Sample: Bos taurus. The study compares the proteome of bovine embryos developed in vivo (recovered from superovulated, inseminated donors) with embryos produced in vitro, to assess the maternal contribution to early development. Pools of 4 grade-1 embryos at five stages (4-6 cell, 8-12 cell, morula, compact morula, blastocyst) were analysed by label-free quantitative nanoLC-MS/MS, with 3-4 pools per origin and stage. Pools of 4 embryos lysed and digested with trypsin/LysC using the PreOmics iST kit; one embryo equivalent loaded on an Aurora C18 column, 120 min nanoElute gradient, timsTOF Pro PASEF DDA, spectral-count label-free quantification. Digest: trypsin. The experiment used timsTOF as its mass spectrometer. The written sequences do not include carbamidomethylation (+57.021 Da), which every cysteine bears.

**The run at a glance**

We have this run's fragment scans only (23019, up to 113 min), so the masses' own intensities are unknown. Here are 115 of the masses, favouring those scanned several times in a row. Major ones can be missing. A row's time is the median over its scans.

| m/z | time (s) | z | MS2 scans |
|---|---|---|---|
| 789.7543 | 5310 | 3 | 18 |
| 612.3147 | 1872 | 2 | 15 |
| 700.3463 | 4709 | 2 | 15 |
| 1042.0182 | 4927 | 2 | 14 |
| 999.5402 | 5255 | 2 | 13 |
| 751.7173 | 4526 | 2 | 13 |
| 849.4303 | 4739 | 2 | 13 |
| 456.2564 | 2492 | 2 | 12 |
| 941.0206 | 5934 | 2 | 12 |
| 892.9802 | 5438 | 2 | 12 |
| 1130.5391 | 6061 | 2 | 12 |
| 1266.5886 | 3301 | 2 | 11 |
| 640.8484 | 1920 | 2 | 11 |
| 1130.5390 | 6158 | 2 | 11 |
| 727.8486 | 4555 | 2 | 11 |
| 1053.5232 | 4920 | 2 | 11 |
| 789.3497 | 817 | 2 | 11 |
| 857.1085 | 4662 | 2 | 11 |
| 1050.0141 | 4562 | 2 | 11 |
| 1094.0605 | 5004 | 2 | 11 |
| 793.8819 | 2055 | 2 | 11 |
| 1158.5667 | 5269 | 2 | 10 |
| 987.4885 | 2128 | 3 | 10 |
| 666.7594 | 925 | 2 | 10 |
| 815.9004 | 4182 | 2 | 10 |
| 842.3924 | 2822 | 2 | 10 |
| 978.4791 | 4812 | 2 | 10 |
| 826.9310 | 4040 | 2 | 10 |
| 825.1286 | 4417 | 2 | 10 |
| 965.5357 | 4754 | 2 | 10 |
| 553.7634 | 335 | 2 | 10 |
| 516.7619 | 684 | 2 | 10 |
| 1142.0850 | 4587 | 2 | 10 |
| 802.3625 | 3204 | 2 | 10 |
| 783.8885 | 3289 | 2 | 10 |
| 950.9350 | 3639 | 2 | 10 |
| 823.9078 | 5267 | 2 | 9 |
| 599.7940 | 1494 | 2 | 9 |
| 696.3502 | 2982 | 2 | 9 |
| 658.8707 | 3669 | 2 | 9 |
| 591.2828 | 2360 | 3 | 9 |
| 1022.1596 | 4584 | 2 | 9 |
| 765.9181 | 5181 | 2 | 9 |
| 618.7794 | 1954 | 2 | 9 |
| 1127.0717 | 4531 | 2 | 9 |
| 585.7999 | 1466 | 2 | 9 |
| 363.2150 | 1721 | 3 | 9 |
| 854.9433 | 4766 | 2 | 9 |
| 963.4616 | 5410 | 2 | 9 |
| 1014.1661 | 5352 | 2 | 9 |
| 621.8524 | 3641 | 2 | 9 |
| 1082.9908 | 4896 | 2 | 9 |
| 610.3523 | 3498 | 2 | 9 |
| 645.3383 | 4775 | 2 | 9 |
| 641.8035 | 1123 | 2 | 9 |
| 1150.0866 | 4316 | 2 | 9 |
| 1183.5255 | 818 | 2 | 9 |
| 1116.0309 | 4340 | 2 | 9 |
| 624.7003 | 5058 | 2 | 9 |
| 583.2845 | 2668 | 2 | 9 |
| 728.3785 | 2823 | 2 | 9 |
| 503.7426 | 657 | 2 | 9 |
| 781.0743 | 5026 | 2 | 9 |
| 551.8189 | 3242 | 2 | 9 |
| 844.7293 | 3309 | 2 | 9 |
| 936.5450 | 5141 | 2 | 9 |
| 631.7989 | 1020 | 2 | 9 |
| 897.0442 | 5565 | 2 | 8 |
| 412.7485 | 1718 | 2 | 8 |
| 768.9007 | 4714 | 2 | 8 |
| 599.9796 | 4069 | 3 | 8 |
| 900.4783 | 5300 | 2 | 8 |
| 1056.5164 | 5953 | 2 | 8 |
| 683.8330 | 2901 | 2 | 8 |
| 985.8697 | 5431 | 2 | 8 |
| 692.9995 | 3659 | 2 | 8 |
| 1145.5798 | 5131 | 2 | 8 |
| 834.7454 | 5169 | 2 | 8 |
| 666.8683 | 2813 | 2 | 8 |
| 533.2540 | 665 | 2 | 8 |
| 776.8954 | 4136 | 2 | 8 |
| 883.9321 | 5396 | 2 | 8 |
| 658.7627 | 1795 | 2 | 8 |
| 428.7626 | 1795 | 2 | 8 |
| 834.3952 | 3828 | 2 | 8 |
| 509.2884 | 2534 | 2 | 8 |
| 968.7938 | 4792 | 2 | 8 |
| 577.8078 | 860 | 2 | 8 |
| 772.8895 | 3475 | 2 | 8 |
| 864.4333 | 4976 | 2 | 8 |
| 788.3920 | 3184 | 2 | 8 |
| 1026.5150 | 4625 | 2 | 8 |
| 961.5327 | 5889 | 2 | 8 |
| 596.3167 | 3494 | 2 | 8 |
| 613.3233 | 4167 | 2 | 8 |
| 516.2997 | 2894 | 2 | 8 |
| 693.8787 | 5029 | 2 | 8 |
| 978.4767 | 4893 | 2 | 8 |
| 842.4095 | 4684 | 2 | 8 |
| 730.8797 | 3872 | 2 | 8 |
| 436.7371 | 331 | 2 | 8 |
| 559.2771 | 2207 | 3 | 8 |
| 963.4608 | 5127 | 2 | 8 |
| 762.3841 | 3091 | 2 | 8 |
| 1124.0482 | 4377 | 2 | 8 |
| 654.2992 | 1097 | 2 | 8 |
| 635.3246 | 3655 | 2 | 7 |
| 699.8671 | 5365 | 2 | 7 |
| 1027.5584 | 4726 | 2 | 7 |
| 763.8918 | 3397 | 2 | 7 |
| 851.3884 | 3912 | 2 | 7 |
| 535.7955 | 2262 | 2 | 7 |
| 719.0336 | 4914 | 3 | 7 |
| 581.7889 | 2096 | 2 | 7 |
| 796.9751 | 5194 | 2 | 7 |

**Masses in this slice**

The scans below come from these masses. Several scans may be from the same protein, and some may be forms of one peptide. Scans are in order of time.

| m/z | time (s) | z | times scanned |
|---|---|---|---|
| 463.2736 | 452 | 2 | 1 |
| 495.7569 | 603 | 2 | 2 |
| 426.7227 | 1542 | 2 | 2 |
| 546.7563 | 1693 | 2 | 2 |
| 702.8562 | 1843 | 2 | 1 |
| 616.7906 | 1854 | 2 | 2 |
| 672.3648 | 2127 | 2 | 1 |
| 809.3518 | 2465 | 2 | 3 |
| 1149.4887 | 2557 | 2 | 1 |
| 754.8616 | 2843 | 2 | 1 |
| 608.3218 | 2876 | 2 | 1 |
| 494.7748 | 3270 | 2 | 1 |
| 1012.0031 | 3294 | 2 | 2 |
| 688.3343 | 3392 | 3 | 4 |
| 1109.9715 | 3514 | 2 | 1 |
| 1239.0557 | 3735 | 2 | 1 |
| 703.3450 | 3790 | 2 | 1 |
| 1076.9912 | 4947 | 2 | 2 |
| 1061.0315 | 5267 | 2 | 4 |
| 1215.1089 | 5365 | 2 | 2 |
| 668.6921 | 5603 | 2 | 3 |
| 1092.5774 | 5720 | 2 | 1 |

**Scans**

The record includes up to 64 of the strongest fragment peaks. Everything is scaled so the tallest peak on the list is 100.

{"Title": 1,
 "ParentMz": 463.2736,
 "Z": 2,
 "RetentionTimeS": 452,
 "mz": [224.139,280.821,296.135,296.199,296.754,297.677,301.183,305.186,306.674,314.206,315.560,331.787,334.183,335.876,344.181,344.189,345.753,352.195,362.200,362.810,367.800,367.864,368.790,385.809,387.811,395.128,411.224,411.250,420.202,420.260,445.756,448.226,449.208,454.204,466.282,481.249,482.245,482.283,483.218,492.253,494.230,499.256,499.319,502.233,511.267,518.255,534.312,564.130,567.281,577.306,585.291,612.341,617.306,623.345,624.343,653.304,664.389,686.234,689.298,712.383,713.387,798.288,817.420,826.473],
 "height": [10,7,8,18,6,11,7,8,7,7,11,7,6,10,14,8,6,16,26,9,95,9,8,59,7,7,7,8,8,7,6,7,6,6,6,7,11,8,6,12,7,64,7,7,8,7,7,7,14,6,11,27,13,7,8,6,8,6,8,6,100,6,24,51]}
Rank 1: VLTIHSAGK
Est. probability: 99%
From: Poly [ADP-ribose] polymerase (PARP16, A0A3Q1M0E5)
Peak assignments: 296.14 int. HSA, 296.20 b(3)-H2O, 306.67 y(6)++, 314.21 b(3), 334.18 int. TIH-H2O, 344.19 y(4)-H2O, 352.20 int. TIH, 362.20 y(4), 481.25 y(5)-H2O, 499.26 y(5), 612.34 y(6), 713.39 y(7), 826.47 y(8)

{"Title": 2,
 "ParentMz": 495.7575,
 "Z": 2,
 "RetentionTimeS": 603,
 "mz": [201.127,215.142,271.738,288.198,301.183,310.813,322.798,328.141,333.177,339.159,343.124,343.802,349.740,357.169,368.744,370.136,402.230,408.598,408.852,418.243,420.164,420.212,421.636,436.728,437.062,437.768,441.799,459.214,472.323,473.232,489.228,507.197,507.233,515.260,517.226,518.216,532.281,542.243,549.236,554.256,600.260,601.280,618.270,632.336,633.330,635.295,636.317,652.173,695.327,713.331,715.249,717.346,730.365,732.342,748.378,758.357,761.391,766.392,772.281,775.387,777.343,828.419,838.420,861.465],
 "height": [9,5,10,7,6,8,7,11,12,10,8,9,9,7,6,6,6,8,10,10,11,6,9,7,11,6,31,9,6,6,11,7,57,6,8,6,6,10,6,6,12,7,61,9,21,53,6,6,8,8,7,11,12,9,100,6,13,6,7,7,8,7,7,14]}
Rank 1: ELLQSSGEK
Est. probability: 99%
From: Poly [ADP-ribose] polymerase (PARP16, A0A3Q1M0E5)
Peak assignments: 215.14 a(2), 333.18 y(3), 420.21 y(4), 489.23 y(5)-H2O, 507.23 y(5), 618.27 y(6)-NH3, 635.30 y(6), 730.37 y(7)-H2O, 748.38 y(7), 861.47 y(8)

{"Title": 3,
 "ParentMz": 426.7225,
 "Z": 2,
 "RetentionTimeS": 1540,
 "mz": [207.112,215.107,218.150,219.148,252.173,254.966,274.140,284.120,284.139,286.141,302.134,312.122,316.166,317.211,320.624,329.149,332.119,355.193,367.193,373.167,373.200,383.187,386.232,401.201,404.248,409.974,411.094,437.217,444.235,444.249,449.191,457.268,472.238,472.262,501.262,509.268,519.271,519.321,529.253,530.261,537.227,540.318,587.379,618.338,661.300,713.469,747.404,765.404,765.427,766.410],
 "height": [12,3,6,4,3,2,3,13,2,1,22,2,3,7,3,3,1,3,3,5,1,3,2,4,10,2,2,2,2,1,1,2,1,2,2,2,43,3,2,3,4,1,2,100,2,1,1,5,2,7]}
Rank 1: not identified

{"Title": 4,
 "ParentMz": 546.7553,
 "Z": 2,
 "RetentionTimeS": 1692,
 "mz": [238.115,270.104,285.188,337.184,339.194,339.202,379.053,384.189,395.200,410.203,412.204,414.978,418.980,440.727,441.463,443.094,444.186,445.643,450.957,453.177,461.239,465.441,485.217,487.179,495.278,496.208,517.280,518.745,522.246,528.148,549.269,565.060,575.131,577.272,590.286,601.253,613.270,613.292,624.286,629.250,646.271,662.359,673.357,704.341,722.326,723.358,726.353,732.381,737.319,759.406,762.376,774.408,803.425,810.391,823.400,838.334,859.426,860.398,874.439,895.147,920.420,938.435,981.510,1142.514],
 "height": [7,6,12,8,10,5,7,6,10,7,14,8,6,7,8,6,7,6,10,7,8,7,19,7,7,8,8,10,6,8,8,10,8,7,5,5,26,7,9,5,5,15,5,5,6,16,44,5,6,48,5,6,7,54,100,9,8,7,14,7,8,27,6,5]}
Rank 1: GPDPLQYM(+15.99)R
Est. probability: 99%
From: Collagen alpha-1(II) chain (COL2A1, P02459)
Peak assignments: 270.10 b(3), 412.20 y(6)++, 485.22 y(3), 549.27 y(4)-CH4SO, 590.29 b(6)-H2O, 613.27 y(4), 662.36 y(5)-CH4SO, 726.35 y(5), 759.41 y(6)-CH4SO, 823.40 y(6), 920.42 y(7)-H2O, 938.44 y(7)

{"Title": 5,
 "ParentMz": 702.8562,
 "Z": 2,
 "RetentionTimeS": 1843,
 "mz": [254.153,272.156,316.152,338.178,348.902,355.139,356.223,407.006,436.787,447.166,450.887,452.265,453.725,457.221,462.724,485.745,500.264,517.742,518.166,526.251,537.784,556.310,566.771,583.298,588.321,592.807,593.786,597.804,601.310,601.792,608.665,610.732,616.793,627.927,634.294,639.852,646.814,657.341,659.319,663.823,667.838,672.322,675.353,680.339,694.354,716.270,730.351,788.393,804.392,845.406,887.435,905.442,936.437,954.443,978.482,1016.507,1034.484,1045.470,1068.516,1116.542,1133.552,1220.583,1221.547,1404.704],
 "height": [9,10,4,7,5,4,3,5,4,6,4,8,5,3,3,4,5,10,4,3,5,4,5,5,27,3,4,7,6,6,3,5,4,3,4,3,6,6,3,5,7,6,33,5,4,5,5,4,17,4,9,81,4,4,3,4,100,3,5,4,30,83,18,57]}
Rank 1: ALSVETESHIYR
Est. probability: 99%
From: Transmembrane reductase CYB561D2 (CYB561D2, Q5E965)
Peak assignments: 254.15 b(3)-H2O, 272.16 b(3), 338.18 y(2), 447.17 int. ETES, 500.26 b(5), 517.74 y(8)++, 583.30 b(6)-H2O, 588.32 y(4), 601.31 b(6), 601.79 y(10)-H2O++, 657.34 y(5)-H2O, 675.35 y(5), 694.35 precursor-NH3++, 730.35 b(7), 804.39 y(6), 887.44 y(7)-H2O, 905.44 y(7), 936.44 b(9)-H2O, 954.44 b(9), 1034.48 y(8), 1116.54 y(9)-NH3, 1133.55 y(9), 1220.58 y(10), 1404.70 precursor

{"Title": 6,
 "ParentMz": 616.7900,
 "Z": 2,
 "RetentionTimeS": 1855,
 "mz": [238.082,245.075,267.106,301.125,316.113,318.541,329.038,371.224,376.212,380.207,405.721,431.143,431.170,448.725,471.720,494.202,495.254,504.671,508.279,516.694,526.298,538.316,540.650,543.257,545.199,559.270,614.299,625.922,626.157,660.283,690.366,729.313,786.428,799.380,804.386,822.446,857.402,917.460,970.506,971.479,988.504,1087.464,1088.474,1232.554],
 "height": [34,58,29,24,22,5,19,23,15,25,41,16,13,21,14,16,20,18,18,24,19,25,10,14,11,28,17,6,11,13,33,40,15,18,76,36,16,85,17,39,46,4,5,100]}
Rank 1: DEAIDYHELK
Est. probability: 99%
From: Centrin-3 (CETN3, F1N547)
Peak assignments: 245.08 b(2), 316.11 b(3), 371.22 y(3)-H2O, 508.28 y(4)-H2O, 526.30 y(4), 543.26 int. YHEL, 545.20 int. DYHE, 559.27 y(9)++, 804.39 y(6), 917.46 y(7), 970.51 y(8)-H2O, 971.48 y(8)-NH3, 988.50 y(8)

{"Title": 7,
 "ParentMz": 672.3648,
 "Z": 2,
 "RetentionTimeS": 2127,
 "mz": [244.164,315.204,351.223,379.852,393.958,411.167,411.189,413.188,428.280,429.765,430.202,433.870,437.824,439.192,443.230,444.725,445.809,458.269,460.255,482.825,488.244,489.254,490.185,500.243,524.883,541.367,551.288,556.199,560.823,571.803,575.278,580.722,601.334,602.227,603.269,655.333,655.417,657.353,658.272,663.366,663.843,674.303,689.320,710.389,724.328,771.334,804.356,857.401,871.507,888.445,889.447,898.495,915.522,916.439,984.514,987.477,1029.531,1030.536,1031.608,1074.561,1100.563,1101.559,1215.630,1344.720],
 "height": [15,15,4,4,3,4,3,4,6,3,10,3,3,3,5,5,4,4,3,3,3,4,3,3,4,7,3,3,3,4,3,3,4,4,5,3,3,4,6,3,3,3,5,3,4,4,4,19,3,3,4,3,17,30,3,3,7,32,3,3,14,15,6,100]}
Rank 1: KGQDPYNILAPK
Est. probability: 99%
From: Cytochrome c oxidase subunit 5B, mitochondrial (COX5B, P00428)
Peak assignments: 244.16 y(2), 315.20 y(3), 411.19 b(4)-H2O, 428.28 y(4), 458.27 y(8)++, 488.24 int. PYNI, 541.37 y(5), 601.33 int. PYNIL, 655.42 y(6), 663.37 precursor-H2O++, 663.84 precursor-NH3++, 689.32 b(6), 898.50 y(8)-NH3, 915.52 y(8), 916.44 b(8), 1029.53 b(9), 1030.54 y(9), 1100.56 b(10), 1101.56 b(10) M+1, 1215.63 y(11)

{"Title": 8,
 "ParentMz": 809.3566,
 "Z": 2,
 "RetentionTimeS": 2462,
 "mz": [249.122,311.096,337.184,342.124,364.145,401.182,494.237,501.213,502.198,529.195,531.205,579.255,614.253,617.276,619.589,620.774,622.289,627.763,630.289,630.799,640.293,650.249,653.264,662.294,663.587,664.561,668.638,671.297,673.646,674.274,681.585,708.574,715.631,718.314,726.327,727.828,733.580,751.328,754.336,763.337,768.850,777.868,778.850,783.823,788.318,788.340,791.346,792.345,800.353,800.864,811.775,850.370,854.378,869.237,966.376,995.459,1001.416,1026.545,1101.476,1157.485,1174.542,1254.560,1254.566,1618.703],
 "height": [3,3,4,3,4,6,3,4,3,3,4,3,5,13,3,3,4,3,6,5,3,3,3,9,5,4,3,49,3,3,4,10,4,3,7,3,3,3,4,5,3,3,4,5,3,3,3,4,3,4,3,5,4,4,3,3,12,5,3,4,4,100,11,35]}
Rank 1: FESPGVM(+15.99)QFSSEEK
Est. probability: 90%
From: 2-oxoglutarate dehydrogenase-like, mitochondrial (OGDHL, A0A3Q1MWU4)
Peak assignments: 249.12 a(2), 364.15 b(3), 401.18 int. PGVM(+15.99), 501.21 y(8)++, 579.26 y(5), 617.28 b(6), 662.29 y(12)-H2O++, 671.30 y(12)++, 726.33 y(6), 800.35 precursor-H2O++, 854.38 y(7), 1001.42 y(8), 1157.49 y(10), 1254.57 y(11)

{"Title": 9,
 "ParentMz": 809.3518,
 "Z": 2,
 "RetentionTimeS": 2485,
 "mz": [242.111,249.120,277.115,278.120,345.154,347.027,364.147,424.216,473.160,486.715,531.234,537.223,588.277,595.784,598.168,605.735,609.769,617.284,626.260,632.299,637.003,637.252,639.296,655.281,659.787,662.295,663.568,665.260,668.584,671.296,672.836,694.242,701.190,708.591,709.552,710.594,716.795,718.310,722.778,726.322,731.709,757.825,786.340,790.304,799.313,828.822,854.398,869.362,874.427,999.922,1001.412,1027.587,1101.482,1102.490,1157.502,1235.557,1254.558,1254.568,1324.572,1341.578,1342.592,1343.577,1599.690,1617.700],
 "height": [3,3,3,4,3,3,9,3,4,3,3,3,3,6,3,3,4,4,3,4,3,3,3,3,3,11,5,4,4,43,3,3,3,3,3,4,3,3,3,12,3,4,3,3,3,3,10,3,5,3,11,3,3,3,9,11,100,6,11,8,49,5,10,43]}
The same precursor as scan 8 and at about the same time. The peaks in common include scan 8's b(3), b(6), y(6), y(8), y(10), y(11) and y(12)++.
Rank 1: FESPGVM(+15.99)QFSSEEK
Est. probability: 90%
From: 2-oxoglutarate dehydrogenase-like, mitochondrial (OGDHL, A0A3Q1MWU4)
Peak assignments: 242.11 int. SPG, 249.12 a(2), 277.12 b(2), 364.15 b(3), 617.28 b(6), 639.30 y(12)-CH4SO++, 662.30 y(12)-H2O++, 671.30 y(12)++, 726.32 y(6), 1001.41 y(8), 1157.50 y(10), 1254.56 y(11), 1324.57 y(12)-NH3, 1341.58 y(12), 1617.70 precursor

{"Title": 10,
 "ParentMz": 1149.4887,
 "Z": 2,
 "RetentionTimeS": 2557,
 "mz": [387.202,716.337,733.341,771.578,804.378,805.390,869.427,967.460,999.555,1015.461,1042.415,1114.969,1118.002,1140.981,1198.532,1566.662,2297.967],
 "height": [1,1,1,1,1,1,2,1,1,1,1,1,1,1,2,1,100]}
Rank 1: APQVSSYAYETSDQCYTAEK
Est. probability: 60%
From: Microtubule associated protein 1B (MAP1B, A0A3Q1MTY6), if the peptide is right
Peak assignments: 716.34 b(7)-NH3, 733.34 b(7), 804.38 b(8), 967.46 b(9), 1140.98 precursor-NH3++

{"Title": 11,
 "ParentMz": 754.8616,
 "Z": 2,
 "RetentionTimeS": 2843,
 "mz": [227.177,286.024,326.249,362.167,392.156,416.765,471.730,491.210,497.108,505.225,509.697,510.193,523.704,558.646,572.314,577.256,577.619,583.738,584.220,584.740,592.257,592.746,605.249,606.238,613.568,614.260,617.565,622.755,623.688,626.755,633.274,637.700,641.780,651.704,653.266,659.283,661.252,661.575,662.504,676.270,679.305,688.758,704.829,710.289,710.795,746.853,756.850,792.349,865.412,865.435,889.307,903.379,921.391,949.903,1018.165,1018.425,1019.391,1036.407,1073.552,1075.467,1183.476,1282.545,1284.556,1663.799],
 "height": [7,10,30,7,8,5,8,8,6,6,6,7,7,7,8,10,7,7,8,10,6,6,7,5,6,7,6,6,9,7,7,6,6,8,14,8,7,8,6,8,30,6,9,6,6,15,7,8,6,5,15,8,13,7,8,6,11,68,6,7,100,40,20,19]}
Rank 1: IIVFDENTDEASR
Est. probability: 99%
From: Mitotic checkpoint serine/threonine-protein kinase BUB1 beta (BUB1B, F1MWP1)
Peak assignments: 227.18 b(2), 326.25 b(3), 491.21 int. VFDE, 510.19 y(9)-NH3++, 577.26 y(5), 583.74 y(10)-NH3++, 592.26 y(10)++, 633.27 y(11)-NH3++, 641.78 y(11)++, 792.35 y(7), 903.38 y(8)-H2O, 921.39 y(8), 1018.43 y(9)-H2O, 1019.39 y(9)-NH3, 1036.41 y(9), 1183.48 y(10), 1282.55 y(11)

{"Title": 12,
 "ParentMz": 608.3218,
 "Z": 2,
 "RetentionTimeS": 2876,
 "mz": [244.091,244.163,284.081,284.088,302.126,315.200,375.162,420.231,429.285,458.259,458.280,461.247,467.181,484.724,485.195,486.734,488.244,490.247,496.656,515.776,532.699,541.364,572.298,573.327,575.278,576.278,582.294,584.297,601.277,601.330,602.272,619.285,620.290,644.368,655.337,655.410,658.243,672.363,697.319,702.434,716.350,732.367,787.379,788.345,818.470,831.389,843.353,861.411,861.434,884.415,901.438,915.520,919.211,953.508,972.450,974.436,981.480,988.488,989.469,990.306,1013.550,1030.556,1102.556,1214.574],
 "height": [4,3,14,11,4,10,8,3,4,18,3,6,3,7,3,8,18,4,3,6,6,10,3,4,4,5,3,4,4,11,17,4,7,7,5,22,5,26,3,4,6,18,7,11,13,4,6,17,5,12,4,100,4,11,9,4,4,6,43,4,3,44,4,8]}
Relative to scan 7, the neutral mass is about 128.09 Da lighter. Recurring here: scan 7's y(2), y(3), y(5), y(6), y(8), y(8)++ and y(9). Shifted by that mass: scan 7's b(8) to 788.35 (b(7) here), b(9) to 901.44 (b(8) here).
Rank 1: GQDPYNILAPK
Est. probability: 99%
From: Cytochrome c oxidase subunit 5B, mitochondrial (COX5B, P00428)
Peak assignments: 244.16 y(2), 284.09 b(3)-NH3, 315.20 y(3), 375.16 int. PYN, 458.26 y(8)++, 488.24 int. PYNI, 515.78 y(9)++, 541.36 y(5), 601.33 int. PYNIL, 655.41 y(6), 658.24 b(6)-NH3, 672.36 int. PYNILA, 788.35 b(7), 818.47 y(7), 884.42 b(8)-NH3, 901.44 b(8), 915.52 y(8), 1030.56 y(9)

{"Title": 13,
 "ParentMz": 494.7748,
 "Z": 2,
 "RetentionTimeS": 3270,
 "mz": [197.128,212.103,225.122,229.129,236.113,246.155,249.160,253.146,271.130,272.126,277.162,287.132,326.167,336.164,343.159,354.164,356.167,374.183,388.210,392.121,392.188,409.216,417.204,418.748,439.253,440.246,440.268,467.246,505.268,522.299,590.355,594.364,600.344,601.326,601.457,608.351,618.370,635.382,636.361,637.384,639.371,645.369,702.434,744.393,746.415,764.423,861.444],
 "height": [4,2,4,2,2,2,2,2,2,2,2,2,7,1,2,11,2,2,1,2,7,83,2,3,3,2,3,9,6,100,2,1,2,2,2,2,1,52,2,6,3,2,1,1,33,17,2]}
Rank 1: unassigned

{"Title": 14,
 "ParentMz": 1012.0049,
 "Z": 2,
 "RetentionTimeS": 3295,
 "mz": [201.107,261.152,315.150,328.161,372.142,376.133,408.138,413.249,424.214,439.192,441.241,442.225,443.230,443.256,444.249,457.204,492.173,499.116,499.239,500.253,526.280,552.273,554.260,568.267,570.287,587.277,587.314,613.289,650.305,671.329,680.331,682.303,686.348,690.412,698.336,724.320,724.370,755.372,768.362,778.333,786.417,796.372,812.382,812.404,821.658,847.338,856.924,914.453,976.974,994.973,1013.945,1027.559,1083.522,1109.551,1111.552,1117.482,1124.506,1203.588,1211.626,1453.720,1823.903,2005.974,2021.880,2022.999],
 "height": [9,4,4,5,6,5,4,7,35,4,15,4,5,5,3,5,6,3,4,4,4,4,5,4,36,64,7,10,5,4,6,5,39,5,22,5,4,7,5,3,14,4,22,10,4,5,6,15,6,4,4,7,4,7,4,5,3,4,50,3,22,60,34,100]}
Rank 1: AQIQEQNPSIEVVYYNK
Est. probability: 99%
From: Sideroflexin-3 (SFXN3, A6QP55)
Peak assignments: 261.15 y(2), 413.25 a(4), 424.21 y(3), 441.24 b(4), 526.28 int. PSIEV, 552.27 b(5)-H2O, 570.29 b(5), 587.28 y(4), 680.33 b(6)-H2O, 686.35 y(5), 698.34 b(6), 812.38 b(7), 914.45 y(7), 1109.55 b(10), 1211.63 y(10), 1453.72 y(12), 1823.90 y(15), 2023.00 precursor

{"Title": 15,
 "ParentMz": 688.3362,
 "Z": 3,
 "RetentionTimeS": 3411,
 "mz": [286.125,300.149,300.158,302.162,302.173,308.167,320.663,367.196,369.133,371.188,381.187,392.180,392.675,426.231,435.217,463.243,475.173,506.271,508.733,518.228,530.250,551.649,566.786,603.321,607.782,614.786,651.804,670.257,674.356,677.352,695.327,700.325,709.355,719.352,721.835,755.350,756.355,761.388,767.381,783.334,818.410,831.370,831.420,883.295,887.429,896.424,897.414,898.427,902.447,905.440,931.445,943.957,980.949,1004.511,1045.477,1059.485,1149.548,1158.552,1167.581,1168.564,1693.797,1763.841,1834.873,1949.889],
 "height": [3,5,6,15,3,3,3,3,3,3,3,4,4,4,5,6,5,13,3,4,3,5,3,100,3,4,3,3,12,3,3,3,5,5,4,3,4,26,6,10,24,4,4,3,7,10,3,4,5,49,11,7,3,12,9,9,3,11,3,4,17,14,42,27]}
Rank 1: LDAAM(+15.99)AGHIYVSGSAPSFPR
Est. probability: 99%
From: Vitronectin (VTN, Q3ZBS7)
Peak assignments: 300.16 b(3), 302.16 y(5)++, 308.17 int. GHI, 371.19 b(4), 392.18 b(8)++, 506.27 y(4), 518.23 b(5), 530.25 b(10)++, 603.32 y(5), 651.80 b(13)++, 674.36 y(6), 695.33 b(14)++, 709.36 y(13)++, 721.84 b(15)-H2O++, 755.35 a(8), 761.39 y(7), 783.33 b(8), 818.41 y(8), 887.43 y(9)-H2O, 896.42 b(9), 905.44 y(9), 1004.51 y(10), 1059.49 b(10), 1149.55 y(11)-H2O, 1158.55 b(11), 1167.58 y(11), 1763.84 y(17), 1834.87 y(18), 1949.89 y(19)

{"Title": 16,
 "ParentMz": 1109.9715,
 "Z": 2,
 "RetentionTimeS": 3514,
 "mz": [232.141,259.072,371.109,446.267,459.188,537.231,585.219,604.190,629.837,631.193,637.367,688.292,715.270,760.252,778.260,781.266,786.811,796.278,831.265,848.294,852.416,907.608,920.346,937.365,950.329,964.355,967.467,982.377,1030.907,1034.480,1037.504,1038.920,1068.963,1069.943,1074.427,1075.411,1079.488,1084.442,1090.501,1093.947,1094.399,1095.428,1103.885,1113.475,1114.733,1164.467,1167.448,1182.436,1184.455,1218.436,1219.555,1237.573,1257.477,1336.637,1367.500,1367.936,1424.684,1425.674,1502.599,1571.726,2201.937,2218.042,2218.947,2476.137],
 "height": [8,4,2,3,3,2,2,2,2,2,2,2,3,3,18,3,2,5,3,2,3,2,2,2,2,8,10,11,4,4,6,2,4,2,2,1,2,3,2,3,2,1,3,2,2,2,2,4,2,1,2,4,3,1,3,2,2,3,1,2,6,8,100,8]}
Rank 1: EM(+15.99)EENFSVEAANYQDTIGR
Est. probability: 90%
From: Vimentin (VIM, P48616)
Peak assignments: 232.14 y(2), 259.07 b(2)-H2O, 446.27 y(4), 631.19 b(5)-H2O, 778.26 b(6)-H2O, 796.28 b(6), 852.42 y(7), 964.36 b(8)-H2O, 982.38 b(8), 1037.50 y(9), 1094.40 b(9)-NH3, 1219.56 y(11)-H2O, 1237.57 y(11), 1336.64 y(12), 2218.95 precursor

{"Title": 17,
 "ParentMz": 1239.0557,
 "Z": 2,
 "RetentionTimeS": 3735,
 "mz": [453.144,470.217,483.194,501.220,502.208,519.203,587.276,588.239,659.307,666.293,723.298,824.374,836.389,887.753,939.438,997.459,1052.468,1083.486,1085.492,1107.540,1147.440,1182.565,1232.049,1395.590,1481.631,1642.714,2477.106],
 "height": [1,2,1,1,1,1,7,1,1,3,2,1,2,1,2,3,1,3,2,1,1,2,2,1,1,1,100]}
Rank 1: NVM(+15.99)SAFGLTDDQVSGPPSAPAEDR
Est. probability: 90%
From: Trafficking from ER to golgi regulator (TFG, A0A3Q1LKM6)
Peak assignments: 501.22 b(5)-H2O, 587.28 y(5), 659.31 b(7)-CH4SO, 666.29 b(6), 723.30 b(7), 824.37 y(8)-H2O, 836.39 b(8), 939.44 y(9), 1052.47 b(10), 1083.49 y(11), 1182.57 y(12), 1481.63 b(14), 2477.11 precursor

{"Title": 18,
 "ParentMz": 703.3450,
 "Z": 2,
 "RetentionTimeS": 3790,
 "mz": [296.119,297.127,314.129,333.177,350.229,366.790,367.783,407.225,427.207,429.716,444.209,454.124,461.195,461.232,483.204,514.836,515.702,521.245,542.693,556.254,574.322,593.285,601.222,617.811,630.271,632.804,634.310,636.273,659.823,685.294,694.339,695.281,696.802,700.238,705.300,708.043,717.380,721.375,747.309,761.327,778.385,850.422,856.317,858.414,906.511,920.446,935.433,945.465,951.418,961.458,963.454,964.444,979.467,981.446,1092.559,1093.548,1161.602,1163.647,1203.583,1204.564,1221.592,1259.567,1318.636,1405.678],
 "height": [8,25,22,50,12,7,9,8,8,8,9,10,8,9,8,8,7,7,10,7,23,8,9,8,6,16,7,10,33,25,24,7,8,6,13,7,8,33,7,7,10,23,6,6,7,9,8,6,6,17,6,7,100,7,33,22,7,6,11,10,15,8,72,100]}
Rank 1: SPEIEEFLQGEK
Est. probability: 99%
From: ADAM like decysin 1 (ADAMDEC1, A0AAA9SJC3)
Peak assignments: 296.12 b(3)-H2O, 314.13 b(3), 333.18 y(3), 427.21 b(4), 444.21 y(4)-NH3, 461.23 y(4), 556.25 b(5), 574.32 y(5), 659.82 y(11)++, 685.29 b(6), 694.34 precursor-H2O++, 721.38 y(6), 850.42 y(7), 945.47 b(8), 961.46 y(8)-H2O, 979.47 y(8), 1092.56 y(9), 1203.58 y(10)-H2O, 1204.56 y(10)-NH3, 1221.59 y(10), 1259.57 b(11), 1318.64 y(11), 1405.68 precursor

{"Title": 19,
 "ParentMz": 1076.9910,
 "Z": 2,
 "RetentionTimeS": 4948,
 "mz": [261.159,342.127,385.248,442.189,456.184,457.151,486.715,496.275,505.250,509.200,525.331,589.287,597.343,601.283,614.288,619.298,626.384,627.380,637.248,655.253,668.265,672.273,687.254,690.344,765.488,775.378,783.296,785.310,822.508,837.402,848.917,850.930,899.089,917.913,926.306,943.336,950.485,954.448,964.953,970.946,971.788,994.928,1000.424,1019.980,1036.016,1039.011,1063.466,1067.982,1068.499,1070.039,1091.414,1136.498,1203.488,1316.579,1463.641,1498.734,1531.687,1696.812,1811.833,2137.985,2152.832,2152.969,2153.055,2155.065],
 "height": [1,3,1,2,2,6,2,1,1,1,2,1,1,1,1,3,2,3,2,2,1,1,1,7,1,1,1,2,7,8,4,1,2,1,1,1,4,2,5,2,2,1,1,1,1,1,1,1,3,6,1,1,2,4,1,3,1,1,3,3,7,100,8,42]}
Rank 1: DPEDPTQCFLLFANQTEK
Est. probability: 99%
From: NADH-cytochrome b5 reductase 1 (CYB5R1, Q3MHW9)
Peak assignments: 342.13 b(3), 442.19 int. DPTQ, 457.15 b(4), 505.25 y(4), 601.28 y(5)-H2O, 619.30 y(5), 637.25 b(6)-H2O, 655.25 b(6), 690.34 y(6), 837.40 y(7), 848.92 y(14)++, 926.31 b(8)-NH3, 943.34 b(8), 950.49 y(8), 970.95 y(16)++, 1067.98 precursor-H2O++, 1203.49 b(10), 1316.58 b(11), 1463.64 b(12), 1498.73 y(12), 1696.81 y(14), 1811.83 y(15), 2152.97 precursor

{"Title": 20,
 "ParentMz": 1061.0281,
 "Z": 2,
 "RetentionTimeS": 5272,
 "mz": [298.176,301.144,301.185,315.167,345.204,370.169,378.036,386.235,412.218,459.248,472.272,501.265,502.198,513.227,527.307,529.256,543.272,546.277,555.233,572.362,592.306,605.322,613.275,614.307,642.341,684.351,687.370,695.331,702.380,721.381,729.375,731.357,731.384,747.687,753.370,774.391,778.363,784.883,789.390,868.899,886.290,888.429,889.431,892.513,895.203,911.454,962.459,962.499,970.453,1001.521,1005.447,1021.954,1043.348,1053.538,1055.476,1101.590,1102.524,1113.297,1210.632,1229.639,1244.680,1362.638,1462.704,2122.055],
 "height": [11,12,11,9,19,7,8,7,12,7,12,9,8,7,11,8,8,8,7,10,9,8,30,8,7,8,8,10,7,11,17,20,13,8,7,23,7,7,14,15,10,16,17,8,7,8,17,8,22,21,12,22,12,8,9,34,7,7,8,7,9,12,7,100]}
Rank 1: VSNLSEVYEVLNSDLNPTK
Est. probability: 90%
From: Poly(A)-specific ribonuclease PNLDC1 (PNLDC1, F1MX01)
Peak assignments: 459.25 y(4), 501.27 b(5), 613.28 b(6)-NH3, 687.37 y(6), 729.38 b(7), 774.39 y(7), 888.43 y(8), 889.43 y(8) M+1, 1001.52 y(9), 1102.52 b(10)-H2O, 1229.64 y(11)

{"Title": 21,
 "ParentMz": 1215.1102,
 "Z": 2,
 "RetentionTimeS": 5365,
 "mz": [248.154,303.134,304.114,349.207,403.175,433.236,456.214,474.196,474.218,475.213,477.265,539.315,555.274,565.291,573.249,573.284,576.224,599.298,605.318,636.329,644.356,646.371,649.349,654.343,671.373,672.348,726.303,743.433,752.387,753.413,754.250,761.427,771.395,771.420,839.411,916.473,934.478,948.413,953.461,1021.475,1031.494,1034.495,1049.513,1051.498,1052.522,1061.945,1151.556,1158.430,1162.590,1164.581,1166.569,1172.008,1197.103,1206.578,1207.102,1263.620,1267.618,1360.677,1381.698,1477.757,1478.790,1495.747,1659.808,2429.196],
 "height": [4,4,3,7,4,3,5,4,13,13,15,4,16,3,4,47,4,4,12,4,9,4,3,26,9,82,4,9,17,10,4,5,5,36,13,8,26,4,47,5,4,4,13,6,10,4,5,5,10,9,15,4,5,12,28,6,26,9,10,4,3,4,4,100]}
Rank 1: DSTVAVVVYDITNVNSFQQTTK
Est. probability: 99%
From: RAB6A, member RAS oncogene family (RAB6A, A0A3Q1MBS7)
Peak assignments: 248.15 y(2), 304.11 b(3), 349.21 y(3), 403.18 b(4), 456.21 b(5)-H2O, 474.22 b(5), 477.27 y(4), 555.27 b(6)-H2O, 573.28 b(6), 605.32 y(5), 644.36 a(7), 654.34 b(7)-H2O, 672.35 b(7), 752.39 y(6), 753.41 b(8)-H2O, 771.42 b(8), 839.41 y(7), 916.47 b(9)-H2O, 934.48 b(9), 953.46 y(8), 1031.49 b(10)-H2O, 1049.51 b(10), 1052.52 y(9), 1162.59 b(11), 1166.57 y(10), 1206.58 precursor-NH3++, 1263.62 b(12), 1267.62 y(11), 1360.68 b(13)-NH3, 1495.75 y(13), 1659.81 b(16)-H2O, 2429.20 precursor

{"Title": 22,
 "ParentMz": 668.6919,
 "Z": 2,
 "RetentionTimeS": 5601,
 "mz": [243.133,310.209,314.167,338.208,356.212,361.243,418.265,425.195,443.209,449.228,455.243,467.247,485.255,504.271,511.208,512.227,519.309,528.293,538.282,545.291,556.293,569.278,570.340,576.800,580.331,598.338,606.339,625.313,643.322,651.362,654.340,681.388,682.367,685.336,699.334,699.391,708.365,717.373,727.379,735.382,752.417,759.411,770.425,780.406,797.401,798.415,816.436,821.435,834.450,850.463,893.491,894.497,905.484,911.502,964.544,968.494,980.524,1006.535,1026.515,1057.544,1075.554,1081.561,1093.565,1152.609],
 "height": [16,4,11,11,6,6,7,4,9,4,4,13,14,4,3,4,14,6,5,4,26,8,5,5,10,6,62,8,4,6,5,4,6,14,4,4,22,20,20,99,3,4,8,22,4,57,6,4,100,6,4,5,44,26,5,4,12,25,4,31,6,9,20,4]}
Rank 1: no peptide assigned

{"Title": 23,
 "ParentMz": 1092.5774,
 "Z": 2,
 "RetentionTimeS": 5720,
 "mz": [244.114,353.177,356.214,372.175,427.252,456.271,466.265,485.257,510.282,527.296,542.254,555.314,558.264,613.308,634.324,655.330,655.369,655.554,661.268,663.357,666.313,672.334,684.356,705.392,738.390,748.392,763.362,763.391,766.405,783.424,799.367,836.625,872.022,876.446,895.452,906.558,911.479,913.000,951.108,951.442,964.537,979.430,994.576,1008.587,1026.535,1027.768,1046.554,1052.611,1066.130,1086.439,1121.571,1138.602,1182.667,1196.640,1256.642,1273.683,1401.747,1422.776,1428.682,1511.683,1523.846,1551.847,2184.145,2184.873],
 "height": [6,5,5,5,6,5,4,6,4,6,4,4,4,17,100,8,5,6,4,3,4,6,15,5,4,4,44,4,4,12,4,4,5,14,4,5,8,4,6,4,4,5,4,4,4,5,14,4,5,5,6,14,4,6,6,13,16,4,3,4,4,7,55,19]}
Rank 1: EQLLEAVQNLGLLEPGSFAR
Est. probability: 90%
From: U8 snoRNA-decapping enzyme (NUDT16, A1A4Q9)
Peak assignments: 353.18 b(3)-H2O, 356.21 int. LLE, 427.25 int. LLEA, 466.27 b(4)-H2O, 613.31 b(5), 634.32 y(6), 684.36 b(6), 763.36 y(7), 766.41 b(7)-NH3, 783.42 b(7), 876.45 y(8), 911.48 b(8), 1046.55 y(10), 1121.57 b(10)-NH3, 1138.60 b(10), 1256.64 y(12)-NH3, 1273.68 y(12), 1401.75 y(13), 2184.15 precursor

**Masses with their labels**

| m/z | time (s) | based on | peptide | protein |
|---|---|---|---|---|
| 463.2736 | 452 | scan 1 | VLTIHSAGK | PARP16 |
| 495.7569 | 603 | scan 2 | ELLQSSGEK | PARP16 |
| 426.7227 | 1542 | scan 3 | unassigned | - |
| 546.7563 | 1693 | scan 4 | GPDPLQYM(+15.99)R | COL2A1 |
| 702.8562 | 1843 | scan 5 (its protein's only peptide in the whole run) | ALSVETESHIYR | CYB561D2 (rests on one peptide) |
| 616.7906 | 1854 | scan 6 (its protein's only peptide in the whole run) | DEAIDYHELK | CETN3 (rests on one peptide) |
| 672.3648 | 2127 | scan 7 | KGQDPYNILAPK | COX5B |
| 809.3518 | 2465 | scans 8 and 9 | FESPGVM(+15.99)QFSSEEK | OGDHL |
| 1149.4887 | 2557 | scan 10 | APQVSSYAYETSDQCYTAEK (uncertain) | MAP1B, if the peptide is right |
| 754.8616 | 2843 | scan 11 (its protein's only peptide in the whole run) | IIVFDENTDEASR | BUB1B (rests on one peptide) |
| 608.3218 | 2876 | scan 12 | GQDPYNILAPK | COX5B |
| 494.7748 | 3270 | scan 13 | unassigned | - |
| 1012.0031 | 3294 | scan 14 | AQIQEQNPSIEVVYYNK | SFXN3 |
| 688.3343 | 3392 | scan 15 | LDAAM(+15.99)AGHIYVSGSAPSFPR | VTN |
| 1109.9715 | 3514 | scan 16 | EM(+15.99)EENFSVEAANYQDTIGR | VIM |
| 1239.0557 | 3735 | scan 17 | NVM(+15.99)SAFGLTDDQVSGPPSAPAEDR | TFG |
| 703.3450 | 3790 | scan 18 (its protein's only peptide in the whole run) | SPEIEEFLQGEK | ADAMDEC1 (rests on one peptide) |
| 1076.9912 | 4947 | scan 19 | DPEDPTQCFLLFANQTEK | CYB5R1 |
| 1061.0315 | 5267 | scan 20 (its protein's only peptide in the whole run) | VSNLSEVYEVLNSDLNPTK | PNLDC1 (rests on one peptide) |
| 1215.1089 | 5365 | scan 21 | DSTVAVVVYDITNVNSFQQTTK | RAB6A |
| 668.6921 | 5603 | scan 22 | unassigned | - |
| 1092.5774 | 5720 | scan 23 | EQLLEAVQNLGLLEPGSFAR | NUDT16 |

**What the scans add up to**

- Scans 1 and 2: 2 peptides of Poly [ADP-ribose] polymerase (PARP16, A0A3Q1M0E5). These scans cover residues 134-142 and 158-166 of its 386 residues.
- Scans 7 and 12: 2 peptides of Cytochrome c oxidase subunit 5B, mitochondrial (COX5B, P00428). These scans cover residues 57-68 of its 129 residues.